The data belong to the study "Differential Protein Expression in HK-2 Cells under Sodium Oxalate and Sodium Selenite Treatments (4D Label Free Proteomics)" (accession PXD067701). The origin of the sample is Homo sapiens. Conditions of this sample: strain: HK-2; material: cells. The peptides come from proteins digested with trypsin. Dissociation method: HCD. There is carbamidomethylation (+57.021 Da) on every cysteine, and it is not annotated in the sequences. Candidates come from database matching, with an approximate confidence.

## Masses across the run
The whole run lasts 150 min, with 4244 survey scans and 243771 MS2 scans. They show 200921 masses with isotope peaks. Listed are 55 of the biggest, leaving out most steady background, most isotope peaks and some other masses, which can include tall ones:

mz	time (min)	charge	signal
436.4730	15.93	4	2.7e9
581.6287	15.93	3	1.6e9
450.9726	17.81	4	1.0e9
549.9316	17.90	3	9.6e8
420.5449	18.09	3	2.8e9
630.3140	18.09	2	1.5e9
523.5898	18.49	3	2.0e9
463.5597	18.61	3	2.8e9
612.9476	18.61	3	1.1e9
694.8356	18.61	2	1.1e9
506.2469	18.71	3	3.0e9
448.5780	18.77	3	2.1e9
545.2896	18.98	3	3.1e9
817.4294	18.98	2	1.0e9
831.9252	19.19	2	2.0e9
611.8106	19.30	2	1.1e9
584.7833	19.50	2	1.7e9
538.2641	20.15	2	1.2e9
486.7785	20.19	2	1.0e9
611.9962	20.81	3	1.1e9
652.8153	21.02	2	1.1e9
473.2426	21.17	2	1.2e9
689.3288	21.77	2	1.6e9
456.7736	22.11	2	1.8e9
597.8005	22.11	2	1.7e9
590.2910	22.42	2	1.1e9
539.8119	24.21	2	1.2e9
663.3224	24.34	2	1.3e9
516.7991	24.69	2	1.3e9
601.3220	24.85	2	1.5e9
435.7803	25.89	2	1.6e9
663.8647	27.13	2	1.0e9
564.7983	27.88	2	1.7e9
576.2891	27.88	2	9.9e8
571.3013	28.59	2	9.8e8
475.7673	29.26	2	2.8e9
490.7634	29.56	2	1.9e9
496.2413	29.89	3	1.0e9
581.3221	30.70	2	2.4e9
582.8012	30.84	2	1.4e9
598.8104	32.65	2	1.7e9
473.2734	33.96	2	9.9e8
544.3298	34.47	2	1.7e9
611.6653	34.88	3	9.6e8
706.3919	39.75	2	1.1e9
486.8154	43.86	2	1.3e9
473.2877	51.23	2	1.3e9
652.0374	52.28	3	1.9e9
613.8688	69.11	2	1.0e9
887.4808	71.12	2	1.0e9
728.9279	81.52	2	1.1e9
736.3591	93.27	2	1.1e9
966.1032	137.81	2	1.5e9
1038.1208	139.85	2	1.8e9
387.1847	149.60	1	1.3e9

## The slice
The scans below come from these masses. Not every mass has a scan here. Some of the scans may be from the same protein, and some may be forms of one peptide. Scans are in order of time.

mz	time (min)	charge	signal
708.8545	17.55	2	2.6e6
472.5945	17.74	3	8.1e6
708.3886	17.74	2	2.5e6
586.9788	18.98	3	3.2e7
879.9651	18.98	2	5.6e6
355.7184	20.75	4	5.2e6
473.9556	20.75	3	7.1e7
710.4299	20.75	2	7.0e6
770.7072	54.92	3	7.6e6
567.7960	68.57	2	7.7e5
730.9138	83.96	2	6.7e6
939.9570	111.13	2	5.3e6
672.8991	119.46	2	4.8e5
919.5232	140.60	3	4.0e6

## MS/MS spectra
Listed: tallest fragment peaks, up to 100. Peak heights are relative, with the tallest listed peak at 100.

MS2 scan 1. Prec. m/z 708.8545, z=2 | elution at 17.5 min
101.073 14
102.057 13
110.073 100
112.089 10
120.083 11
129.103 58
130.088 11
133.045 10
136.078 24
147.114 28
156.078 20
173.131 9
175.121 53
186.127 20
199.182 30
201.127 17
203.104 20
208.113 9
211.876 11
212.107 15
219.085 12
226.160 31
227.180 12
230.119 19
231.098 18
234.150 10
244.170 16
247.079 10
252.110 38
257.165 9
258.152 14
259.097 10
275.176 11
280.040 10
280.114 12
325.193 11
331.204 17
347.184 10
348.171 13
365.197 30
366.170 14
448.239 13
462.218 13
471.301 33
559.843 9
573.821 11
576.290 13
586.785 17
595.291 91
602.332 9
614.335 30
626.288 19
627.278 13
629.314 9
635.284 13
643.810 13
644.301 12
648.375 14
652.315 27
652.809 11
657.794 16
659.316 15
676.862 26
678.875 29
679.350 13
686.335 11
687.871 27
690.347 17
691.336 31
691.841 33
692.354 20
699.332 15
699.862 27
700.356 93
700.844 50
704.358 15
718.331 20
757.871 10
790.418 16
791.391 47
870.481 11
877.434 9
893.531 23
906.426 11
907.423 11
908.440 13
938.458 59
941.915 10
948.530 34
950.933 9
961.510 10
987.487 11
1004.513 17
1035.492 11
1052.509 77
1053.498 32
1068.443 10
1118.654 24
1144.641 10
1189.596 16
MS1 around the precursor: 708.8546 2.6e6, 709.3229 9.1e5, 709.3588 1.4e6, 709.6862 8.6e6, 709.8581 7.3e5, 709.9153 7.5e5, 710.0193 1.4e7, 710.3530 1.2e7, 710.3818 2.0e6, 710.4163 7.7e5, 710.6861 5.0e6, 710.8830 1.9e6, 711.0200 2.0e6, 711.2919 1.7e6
Ion assignments: {"y1 +R": 175.121, "y3 +CL": 448.239, "y5 +QQ": 704.358, "y6 +S": 791.391, "y7 +F": 938.458, "y8 +N": 1052.509, "y9 2+ +H": 595.291, "y10 2+ +N": 652.315, "b3 +INH": 365.197, "b3-H2O": 347.184, "b3-NH3": 348.171, "b4-NH3": 462.218, "Q immonium": 101.073, "H immonium": 110.073, "R-NH3 immonium": 112.089, "F immonium": 120.083, "C(cam) immonium": 133.045}
Proposed peptide: INHNFSQQCLR
Assignment confidence: 99%
Source protein: Eukaryotic translation initiation factor 3 subunit D (EIF3D, O15371)

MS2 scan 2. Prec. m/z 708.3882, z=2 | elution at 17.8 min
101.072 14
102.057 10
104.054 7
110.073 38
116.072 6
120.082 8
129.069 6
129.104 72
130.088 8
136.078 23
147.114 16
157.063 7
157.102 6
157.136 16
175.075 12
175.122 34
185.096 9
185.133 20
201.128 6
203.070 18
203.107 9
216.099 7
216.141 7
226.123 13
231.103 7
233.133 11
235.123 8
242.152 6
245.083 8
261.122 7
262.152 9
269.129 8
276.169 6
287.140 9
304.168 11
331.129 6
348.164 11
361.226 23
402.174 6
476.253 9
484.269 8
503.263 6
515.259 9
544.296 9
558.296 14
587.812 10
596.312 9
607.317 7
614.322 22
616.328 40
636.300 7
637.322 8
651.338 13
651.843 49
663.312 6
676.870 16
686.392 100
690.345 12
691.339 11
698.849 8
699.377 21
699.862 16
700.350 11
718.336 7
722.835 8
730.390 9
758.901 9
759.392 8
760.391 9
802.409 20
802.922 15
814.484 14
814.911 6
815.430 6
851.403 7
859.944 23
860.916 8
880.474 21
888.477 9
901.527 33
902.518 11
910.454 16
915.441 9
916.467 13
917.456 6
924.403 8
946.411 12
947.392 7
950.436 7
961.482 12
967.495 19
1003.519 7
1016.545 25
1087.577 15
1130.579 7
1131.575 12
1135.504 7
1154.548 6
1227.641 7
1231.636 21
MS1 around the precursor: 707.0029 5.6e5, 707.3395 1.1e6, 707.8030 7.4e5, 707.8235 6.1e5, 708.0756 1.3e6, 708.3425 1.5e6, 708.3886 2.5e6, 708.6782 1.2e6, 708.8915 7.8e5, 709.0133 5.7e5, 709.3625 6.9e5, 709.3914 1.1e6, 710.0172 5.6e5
Ion assignments: {"y1 +R": 175.122, "y2 +S": 262.152, "y3 +V": 361.226, "y4 +D": 476.253, "y6 +PI": 686.392, "y7 +K": 814.484, "y8 +S": 901.527, "y9 +D": 1016.545, "y10 +A": 1087.577, "y10 2+": 544.296, "y11 2+ +S": 587.812, "y12 +G": 1231.636, "y12 2+": 616.328, "y13 2+ +A": 651.843, "b2 +IA": 185.133, "b3 +G": 242.152, "b6 +SAD": 515.259, "b8 +SK": 730.390, "y12-H2O 2+": 607.317, "a2": 157.136, "prec-H2O 2+": 699.377, "prec-NH3 2+": 699.862, "AGS internal": 216.099, "AGSA internal": 287.140, "GSAD internal": 331.129}
Proposed peptide: IAGSADSKPIDVSR
Assignment confidence: 99%
Source protein: Aminoacyl tRNA synthase complex-interacting multifunctional protein 1 (AIMP1, Q12904)

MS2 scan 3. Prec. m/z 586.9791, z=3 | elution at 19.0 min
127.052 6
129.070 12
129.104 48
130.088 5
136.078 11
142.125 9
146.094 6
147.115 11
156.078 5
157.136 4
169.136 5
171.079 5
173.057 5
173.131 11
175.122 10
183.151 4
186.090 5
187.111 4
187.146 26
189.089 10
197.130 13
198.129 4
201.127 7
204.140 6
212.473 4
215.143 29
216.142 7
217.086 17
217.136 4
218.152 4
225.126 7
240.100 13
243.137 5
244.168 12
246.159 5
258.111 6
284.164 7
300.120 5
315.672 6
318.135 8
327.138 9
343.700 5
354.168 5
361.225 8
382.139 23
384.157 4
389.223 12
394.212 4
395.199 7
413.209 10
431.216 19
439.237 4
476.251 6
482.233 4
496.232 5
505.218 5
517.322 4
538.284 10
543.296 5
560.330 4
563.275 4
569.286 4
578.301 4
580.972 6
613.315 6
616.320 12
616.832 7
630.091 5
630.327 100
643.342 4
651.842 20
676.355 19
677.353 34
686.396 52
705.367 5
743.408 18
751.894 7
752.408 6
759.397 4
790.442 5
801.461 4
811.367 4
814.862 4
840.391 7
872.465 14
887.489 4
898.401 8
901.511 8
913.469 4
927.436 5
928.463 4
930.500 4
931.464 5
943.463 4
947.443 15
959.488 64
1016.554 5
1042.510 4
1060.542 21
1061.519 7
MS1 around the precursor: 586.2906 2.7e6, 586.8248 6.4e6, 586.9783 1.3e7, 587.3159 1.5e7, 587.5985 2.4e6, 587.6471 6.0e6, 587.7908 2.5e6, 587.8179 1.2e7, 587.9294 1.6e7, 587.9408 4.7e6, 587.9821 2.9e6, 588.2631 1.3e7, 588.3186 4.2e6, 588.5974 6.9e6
Against scan 2, the neutral mass is about 343.15 Da heavier. The peaks in common include scan 2's y1, y3, y4, y6, y8, y9, y12 2+ and y13 2+.
Ion assignments: {"y1 +R": 175.122, "y3 +VS": 361.225, "y4 +D": 476.251, "y6 +PI": 686.396, "y6 2+": 343.700, "y8 +SK": 901.511, "y9 +D": 1016.554, "y12 2+ +GSA": 616.320, "y13 2+ +A": 651.842, "y15 2+ +SI": 751.894, "y13-NH3 2+": 643.342, "b2-NH3": 240.100, "b3-NH3": 327.138, "b4-H2O": 439.237, "b9-H2O": 840.391, "b10-H2O": 927.436, "prec-H2O 3+": 580.972}
Proposed peptide: QQSIAGSADSKPIDVSR
Assignment confidence: 99%
Source protein: Aminoacyl tRNA synthase complex-interacting multifunctional protein 1 (AIMP1, Q12904)

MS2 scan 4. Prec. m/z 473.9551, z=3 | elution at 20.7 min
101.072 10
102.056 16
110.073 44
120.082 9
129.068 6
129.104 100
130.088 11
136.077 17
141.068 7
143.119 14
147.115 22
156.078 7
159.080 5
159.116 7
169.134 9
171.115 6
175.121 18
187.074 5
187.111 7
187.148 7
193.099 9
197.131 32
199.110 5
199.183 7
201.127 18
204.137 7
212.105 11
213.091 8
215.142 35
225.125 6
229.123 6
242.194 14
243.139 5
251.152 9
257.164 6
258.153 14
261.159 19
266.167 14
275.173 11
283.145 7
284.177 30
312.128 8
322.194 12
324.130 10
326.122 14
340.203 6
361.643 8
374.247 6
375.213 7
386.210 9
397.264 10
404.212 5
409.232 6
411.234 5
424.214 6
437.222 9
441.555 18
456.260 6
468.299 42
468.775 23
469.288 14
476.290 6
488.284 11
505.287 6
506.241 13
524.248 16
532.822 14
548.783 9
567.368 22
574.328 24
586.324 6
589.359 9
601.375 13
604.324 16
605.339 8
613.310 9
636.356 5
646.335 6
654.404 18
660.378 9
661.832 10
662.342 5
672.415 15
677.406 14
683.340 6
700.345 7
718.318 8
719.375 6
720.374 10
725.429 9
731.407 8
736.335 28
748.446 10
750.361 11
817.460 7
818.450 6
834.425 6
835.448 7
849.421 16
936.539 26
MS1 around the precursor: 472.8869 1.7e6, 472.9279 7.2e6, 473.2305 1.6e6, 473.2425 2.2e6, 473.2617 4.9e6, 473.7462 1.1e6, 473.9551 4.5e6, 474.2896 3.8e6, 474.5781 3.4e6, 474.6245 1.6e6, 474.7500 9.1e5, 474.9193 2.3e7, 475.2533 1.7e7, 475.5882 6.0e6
Ion assignments: {"y1 +K": 147.115, "y2 +H": 284.177, "y3 +L": 397.264, "y4 +A": 468.299, "y5 +V": 567.368, "y6 +S": 654.404, "y9 +PNA": 936.539, "y9 2+": 468.775, "y10 2+ +K": 532.822, "y11 2+ +L": 589.359, "b2 +EL": 243.139, "y1-H2O": 129.104, "y1-NH3": 130.088, "y2-H2O": 266.167, "b2-H2O": 225.125, "b6-H2O": 677.406, "b7-H2O": 748.446, "b7-NH3 2+": 375.213, "a1": 102.056, "a2": 215.142, "PNA internal": 283.145, "ALH internal": 322.194, "KPN internal": 340.203, "H immonium": 110.073}
Proposed peptide: ELLKPNASVALHK
Assignment confidence: 99%
Source protein: 26S proteasome regulatory subunit 6B (PSMC4, P43686)

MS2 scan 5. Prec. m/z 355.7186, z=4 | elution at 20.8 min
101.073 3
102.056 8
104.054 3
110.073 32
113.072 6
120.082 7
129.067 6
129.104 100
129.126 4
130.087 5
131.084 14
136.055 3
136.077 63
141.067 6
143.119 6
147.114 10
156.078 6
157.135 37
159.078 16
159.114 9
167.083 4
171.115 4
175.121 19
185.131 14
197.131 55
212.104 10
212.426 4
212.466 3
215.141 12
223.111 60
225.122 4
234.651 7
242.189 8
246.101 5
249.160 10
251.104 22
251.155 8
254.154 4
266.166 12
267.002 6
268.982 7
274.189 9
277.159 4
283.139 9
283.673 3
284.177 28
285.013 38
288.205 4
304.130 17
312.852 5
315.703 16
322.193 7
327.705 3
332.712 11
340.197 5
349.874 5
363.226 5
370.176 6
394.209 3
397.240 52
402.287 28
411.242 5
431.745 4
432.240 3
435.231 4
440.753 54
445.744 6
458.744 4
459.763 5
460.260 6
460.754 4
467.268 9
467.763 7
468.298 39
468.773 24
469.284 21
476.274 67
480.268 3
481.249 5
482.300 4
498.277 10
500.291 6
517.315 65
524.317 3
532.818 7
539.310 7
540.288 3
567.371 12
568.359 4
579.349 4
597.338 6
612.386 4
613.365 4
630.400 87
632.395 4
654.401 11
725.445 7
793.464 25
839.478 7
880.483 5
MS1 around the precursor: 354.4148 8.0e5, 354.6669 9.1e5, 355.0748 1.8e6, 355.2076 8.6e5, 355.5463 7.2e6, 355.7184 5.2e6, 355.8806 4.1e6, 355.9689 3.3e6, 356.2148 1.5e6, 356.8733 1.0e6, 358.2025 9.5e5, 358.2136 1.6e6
Same neutral mass as scan 4, in a different charge state and at about the same time. Recurring here: scan 4's y1, y2, y4, y5, y6, y9 2+ and y10 2+.
Ion assignments: {"y1 +K": 147.114, "y2 +H": 284.177, "y4 +AL": 468.298, "y4 2+": 234.651, "y5 +V": 567.371, "y6 +S": 654.401, "y6 2+": 327.705, "y7 +A": 725.445, "y7 2+": 363.226, "y8 +N": 839.478, "y9 2+ +P": 468.773, "y9 3+": 312.852, "y10 2+ +K": 532.818, "y1-H2O": 129.104, "y1-NH3": 130.087, "y2-H2O": 266.166, "y8-H2O 2+": 411.242, "y9-H2O 2+": 459.763, "y9-NH3 2+": 460.260, "y10-NH3 2+": 524.317, "b2-H2O": 225.122, "a1": 102.056, "a2": 215.141, "H immonium": 110.073}
Proposed peptide: ELLKPNASVALHK
Assignment confidence: 99%
Source protein: 26S proteasome regulatory subunit 6B (PSMC4, P43686)

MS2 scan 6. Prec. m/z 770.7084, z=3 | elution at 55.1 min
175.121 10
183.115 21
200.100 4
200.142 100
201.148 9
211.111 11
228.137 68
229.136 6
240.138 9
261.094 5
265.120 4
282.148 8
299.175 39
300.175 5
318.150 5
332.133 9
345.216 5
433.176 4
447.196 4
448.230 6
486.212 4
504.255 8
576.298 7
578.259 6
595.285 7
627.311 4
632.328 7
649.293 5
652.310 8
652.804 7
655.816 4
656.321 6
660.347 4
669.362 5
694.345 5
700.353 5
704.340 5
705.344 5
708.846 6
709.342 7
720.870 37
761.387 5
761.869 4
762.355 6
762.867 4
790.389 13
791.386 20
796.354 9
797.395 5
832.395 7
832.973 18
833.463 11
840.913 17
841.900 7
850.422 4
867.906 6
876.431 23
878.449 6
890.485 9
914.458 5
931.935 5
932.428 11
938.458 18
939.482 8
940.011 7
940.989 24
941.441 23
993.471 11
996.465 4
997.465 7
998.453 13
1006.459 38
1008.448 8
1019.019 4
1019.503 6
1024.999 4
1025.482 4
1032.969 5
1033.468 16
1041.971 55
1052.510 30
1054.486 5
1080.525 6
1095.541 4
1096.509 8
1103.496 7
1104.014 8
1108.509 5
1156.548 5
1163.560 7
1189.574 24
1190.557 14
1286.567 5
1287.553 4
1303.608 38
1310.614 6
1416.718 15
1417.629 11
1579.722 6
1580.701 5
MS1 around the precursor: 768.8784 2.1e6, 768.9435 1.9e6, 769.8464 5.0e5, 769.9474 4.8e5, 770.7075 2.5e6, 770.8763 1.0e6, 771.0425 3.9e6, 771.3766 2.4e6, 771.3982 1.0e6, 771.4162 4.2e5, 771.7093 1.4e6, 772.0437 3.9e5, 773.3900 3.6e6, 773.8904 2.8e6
Compared with scan 1, the neutral mass is about 893.41 Da heavier. The peaks in common include that scan's y1, y3, y6, y7, y8, y9 2+ and y10 2+.
Ion assignments: {"y1 +R": 175.121, "y3 +CL": 448.230, "y4 +Q": 576.298, "y5 +Q": 704.340, "y6 +S": 791.386, "y7 +F": 938.458, "y8 +N": 1052.510, "y9 +H": 1189.574, "y9 2+": 595.285, "y10 +N": 1303.608, "y10 2+": 652.310, "y11 +I": 1416.718, "y11 2+": 708.846, "y12 +Y": 1579.722, "y12 2+": 790.389, "y13 2+ +T": 840.913, "y14 2+ +A": 876.431, "y16 2+ +ME": 1006.459, "y17 2+ +A": 1041.971, "b2 +NL": 228.137, "b3 +A": 299.175, "b15 2+": 867.906, "b16 2+ +Q": 931.935, "y10-NH3": 1286.567, "y13-NH3 2+": 832.395, "y15-NH3 2+": 932.428, "y16-H2O 2+": 997.465, "y17-H2O 2+": 1032.969, "y17-NH3 2+": 1033.468, "b2-NH3": 211.111, "b3-NH3": 282.148, "a2": 200.142, "ME internal": 261.094, "TY internal": 265.120, "AME internal": 332.133, "MEAT internal": 433.176, "HNFS internal": 486.212, "y11 2+ 13C": 709.342}
Proposed peptide: NLAMEATYINHNFSQQCLR
Assignment confidence: 99%
Source protein: Eukaryotic translation initiation factor 3 subunit D (EIF3D, O15371)

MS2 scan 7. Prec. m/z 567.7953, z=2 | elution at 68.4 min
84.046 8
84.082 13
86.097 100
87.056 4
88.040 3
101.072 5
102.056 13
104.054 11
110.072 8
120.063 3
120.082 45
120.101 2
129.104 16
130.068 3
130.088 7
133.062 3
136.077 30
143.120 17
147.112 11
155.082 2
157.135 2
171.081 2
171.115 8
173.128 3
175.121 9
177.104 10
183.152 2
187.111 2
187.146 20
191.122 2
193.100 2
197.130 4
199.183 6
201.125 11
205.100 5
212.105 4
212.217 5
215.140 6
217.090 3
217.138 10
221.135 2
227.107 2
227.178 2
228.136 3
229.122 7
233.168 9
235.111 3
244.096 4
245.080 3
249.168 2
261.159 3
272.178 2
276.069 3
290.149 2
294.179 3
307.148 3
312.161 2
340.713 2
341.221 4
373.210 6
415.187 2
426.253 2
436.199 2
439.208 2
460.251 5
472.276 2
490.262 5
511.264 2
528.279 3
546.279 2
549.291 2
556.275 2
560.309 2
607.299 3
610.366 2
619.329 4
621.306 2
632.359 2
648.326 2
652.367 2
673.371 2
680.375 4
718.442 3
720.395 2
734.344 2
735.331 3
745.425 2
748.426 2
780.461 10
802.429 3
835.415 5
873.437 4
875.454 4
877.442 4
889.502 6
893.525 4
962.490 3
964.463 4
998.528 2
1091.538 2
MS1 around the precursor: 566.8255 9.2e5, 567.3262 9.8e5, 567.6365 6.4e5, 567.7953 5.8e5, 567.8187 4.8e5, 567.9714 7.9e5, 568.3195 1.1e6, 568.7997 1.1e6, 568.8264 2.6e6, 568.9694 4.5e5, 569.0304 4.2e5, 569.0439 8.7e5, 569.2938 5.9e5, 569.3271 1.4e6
Ion assignments: {"y1 +K": 147.112, "y3 +PE": 373.210, "y5 +FS": 607.299, "y6 +L": 720.395, "y7 +D": 835.415, "y8 +E": 964.463, "b2 +GL": 171.115, "b4 +ED": 415.187, "y1-H2O": 129.104, "y1-NH3": 130.088, "a2": 143.120, "E-H2O immonium": 84.046, "K-NH3 immonium": 84.082, "L/I immonium": 86.097, "D immonium": 88.040, "E immonium": 102.056, "F immonium": 120.082}
Proposed peptide: GLEDLFSPEK
Assignment confidence: 70%
Other possibilities: something unlisted 30%
Source protein: Antithrombin-III (SERPINC1, P41361, Bos taurus), a common contaminant, if the peptide is right

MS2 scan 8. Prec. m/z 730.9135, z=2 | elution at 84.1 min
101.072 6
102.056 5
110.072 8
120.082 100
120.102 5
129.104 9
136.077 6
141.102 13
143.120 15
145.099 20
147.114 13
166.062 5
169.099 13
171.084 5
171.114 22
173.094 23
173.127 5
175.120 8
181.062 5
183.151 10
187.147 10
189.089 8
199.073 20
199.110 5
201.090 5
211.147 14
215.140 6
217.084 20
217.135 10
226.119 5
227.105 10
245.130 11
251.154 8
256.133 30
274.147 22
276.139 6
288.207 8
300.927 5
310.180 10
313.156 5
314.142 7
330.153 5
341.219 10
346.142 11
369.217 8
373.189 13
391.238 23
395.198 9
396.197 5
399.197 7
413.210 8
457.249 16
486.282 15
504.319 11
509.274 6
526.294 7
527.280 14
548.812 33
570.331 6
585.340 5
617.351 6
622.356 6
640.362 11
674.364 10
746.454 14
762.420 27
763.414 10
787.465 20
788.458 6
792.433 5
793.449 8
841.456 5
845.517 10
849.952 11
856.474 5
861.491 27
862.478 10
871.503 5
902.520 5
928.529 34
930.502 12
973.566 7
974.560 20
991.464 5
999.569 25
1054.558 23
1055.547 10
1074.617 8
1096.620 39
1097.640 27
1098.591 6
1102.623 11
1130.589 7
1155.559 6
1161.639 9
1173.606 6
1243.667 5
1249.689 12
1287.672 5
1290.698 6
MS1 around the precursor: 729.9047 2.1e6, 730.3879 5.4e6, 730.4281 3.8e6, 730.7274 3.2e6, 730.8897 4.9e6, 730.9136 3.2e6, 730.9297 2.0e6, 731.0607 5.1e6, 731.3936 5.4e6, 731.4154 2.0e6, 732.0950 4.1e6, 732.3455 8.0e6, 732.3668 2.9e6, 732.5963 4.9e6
Ion assignments: {"y1 +K": 147.114, "y3 +PF": 391.238, "y4 +L": 504.319, "y6 +LE": 746.454, "y7 +V": 845.517, "y8 +Q": 973.566, "y9 +T": 1074.617, "y10 +S": 1161.639, "y11 +E": 1290.698, "b2 +VA": 171.114, "y1-H2O": 129.104, "a2": 143.120, "Q immonium": 101.072, "E immonium": 102.056, "F immonium": 120.082}
Proposed peptide: VAESTQVLELPFK
Assignment confidence: 99%
Source protein: Antithrombin-III (SERPINC1, P41361, Bos taurus), a common contaminant

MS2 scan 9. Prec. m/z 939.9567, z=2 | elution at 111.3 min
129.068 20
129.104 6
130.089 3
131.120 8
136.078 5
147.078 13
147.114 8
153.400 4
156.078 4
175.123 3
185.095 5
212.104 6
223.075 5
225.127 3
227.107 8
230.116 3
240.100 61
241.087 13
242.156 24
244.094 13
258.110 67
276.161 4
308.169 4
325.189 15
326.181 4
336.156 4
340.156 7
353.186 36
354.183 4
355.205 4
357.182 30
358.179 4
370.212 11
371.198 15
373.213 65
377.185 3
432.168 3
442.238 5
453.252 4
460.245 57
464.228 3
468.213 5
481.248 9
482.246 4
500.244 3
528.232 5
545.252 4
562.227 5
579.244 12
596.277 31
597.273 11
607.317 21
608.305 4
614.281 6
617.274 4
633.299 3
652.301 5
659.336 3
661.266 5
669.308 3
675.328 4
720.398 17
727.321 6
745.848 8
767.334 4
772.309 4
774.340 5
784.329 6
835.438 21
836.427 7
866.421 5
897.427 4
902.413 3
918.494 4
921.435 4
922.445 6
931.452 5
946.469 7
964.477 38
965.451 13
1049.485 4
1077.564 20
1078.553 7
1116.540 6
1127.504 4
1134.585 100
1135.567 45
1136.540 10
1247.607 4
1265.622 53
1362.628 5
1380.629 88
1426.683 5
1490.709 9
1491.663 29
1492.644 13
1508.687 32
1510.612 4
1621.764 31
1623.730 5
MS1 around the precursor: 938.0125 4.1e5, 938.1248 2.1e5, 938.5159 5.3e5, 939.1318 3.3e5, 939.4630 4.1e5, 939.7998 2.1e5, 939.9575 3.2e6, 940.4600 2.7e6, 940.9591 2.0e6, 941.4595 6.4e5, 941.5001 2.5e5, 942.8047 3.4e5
Ion assignments: {"y1 +K": 147.114, "y2 +E": 276.161, "y3 +P": 373.213, "y4 +S": 460.245, "y5 +F": 607.317, "y6 +L": 720.398, "y7 +D": 835.438, "y8 +E": 964.477, "y9 +L": 1077.564, "y10 +G": 1134.585, "y11 +M": 1265.622, "y11 2+": 633.299, "y12 +D": 1380.629, "y13 +Q": 1508.687, "y14 +L": 1621.764, "b2 +EQ": 258.110, "b3 +L": 371.198, "b5 +QD": 614.281, "y1-H2O": 129.104, "y1-NH3": 130.089, "y3-H2O": 355.205, "y4-H2O": 442.238, "y8-H2O": 946.469, "y10-H2O": 1116.540, "y11-H2O": 1247.607, "y12-H2O": 1362.628, "y13-H2O": 1490.709, "y13-NH3": 1491.663, "y13-H2O 2+": 745.848, "y15-H2O 2+": 866.421, "b2-H2O": 240.100, "b2-NH3": 241.087, "b3-H2O": 353.186, "b4-H2O": 481.248, "b5-H2O": 596.277, "b6-H2O": 727.321, "b7-H2O": 784.329, "b8-H2O": 897.427, "a2": 230.116, "prec-NH3 2+": 931.452, "SP internal": 185.095, "PE internal": 227.107, "QD internal": 244.094, "LQD internal": 357.182, "QLQ internal": 370.212}
Proposed peptide: EQLQDMGLEDLFSPEK
Assignment confidence: 99%
Source protein: Antithrombin-III (SERPINC1, P41361, Bos taurus), a common contaminant

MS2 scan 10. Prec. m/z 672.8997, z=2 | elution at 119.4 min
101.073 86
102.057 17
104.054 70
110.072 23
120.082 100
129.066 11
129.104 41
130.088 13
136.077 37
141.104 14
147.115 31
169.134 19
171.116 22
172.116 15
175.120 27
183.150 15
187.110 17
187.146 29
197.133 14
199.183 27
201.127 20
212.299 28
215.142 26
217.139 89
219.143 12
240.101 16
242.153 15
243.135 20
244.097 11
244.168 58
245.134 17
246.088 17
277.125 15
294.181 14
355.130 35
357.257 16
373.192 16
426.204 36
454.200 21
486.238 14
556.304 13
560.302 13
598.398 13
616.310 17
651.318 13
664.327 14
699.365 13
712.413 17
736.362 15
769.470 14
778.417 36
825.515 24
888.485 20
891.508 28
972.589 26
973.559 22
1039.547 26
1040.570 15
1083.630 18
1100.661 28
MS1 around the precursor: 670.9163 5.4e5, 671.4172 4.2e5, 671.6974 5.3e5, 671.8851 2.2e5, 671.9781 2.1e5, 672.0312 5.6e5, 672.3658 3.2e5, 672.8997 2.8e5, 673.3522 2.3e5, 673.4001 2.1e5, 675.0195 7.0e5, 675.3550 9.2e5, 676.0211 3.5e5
Ion assignments: {"y1 +K": 147.115, "y2 +P": 244.168, "y3 +L": 357.257, "y5 +QI": 598.398, "y7 +NL": 825.515, "y8 +F": 972.589, "y9 +Q": 1100.661, "b2 +ML": 245.134, "b3 +Q": 373.192, "y1-H2O": 129.104, "y1-NH3": 130.088, "y9-NH3": 1083.630, "a2": 217.139, "Q immonium": 101.073, "M immonium": 104.054, "F immonium": 120.082}
Proposed peptide: MLQFNLQILPK
Assignment confidence: 99%
Source protein: Eukaryotic translation initiation factor 3 subunit D (EIF3D, O15371)

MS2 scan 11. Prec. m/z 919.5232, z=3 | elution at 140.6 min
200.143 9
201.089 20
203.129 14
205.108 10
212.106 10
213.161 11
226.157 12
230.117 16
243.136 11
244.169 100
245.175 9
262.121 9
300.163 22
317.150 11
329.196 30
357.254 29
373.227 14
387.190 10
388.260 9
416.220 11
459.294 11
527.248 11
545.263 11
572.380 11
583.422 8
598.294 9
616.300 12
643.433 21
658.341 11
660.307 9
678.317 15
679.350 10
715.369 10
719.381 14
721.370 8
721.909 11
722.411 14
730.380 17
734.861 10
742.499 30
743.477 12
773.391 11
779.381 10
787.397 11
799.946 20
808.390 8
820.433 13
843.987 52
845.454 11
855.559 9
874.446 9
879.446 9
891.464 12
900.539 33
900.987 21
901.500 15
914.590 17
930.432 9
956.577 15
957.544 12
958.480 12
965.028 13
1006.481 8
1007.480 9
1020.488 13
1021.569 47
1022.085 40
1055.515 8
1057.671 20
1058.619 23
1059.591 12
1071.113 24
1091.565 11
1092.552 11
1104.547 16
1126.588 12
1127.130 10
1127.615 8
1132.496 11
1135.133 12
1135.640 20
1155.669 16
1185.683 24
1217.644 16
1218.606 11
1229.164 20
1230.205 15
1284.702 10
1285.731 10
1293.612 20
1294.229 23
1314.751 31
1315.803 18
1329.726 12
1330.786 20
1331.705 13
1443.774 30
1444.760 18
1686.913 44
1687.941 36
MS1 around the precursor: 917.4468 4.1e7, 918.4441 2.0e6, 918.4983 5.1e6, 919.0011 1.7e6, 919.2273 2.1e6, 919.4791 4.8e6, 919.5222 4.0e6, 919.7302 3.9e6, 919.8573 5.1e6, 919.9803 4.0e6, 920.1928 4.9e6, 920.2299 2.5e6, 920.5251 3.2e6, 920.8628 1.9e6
Ion assignments: {"y2 +PK": 244.169, "y3 +L": 357.254, "y5 +LI": 583.422, "y8 +TMV": 914.590, "y12": 1314.751, "y15 2+ +PFK": 843.987, "y16 2+ +L": 900.539, "y19 2+ +VLE": 1071.113, "y21 2+ +TQ": 1185.683, "b3 +VAE": 300.163, "b4 +S": 387.190, "b6 +TQ": 616.300, "b7 +V": 715.369, "b13 2+": 721.909, "y2-H2O": 226.157, "y23-H2O 2+": 1284.702, "b6-H2O": 598.294, "STQ internal": 317.150, "PFK internal": 373.227, "STQV internal": 416.220, "PFKGDD internal": 660.307, "b13 2+ 13C": 722.411}
Proposed peptide: VAESTQVLELPFKGDDITMVLILPK
Assignment confidence: 99%
Source protein: Antithrombin-III (SERPINC1, P41361, Bos taurus), a common contaminant

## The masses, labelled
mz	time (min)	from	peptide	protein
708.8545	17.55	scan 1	INHNFSQQCLR	EIF3D
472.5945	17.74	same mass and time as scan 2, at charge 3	IAGSADSKPIDVSR	AIMP1
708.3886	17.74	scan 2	IAGSADSKPIDVSR	AIMP1
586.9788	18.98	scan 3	QQSIAGSADSKPIDVSR	AIMP1
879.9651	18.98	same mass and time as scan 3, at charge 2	QQSIAGSADSKPIDVSR	AIMP1
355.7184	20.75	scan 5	ELLKPNASVALHK	PSMC4
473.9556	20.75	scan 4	ELLKPNASVALHK	PSMC4
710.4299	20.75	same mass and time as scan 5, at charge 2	ELLKPNASVALHK	PSMC4
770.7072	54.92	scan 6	NLAMEATYINHNFSQQCLR	EIF3D
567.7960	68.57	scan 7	GLEDLFSPEK (uncertain)	SERPINC1 of Bos taurus, a contaminant, if the peptide is right
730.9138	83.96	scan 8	VAESTQVLELPFK	SERPINC1 of Bos taurus, a contaminant
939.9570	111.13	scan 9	EQLQDMGLEDLFSPEK	SERPINC1 of Bos taurus, a contaminant
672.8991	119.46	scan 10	MLQFNLQILPK	EIF3D
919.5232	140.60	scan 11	VAESTQVLELPFKGDDITMVLILPK	SERPINC1 of Bos taurus, a contaminant

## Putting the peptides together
- Scans 1, 6 and 10: 3 peptides of Eukaryotic translation initiation factor 3 subunit D (EIF3D, O15371). These scans cover residues 114-124 and 311-329 of its 548 residues.
- Scans 2 and 3: 2 peptides of Aminoacyl tRNA synthase complex-interacting multifunctional protein 1 (AIMP1, Q12904). These scans cover residues 138-154 of its 312 residues.
- Scans 8, 9 and 11: 3 peptides of Antithrombin-III (SERPINC1, P41361, Bos taurus), a common contaminant. These scans cover residues 296-320 and 366-381 of its 465 residues. Scan 7 may belong here too.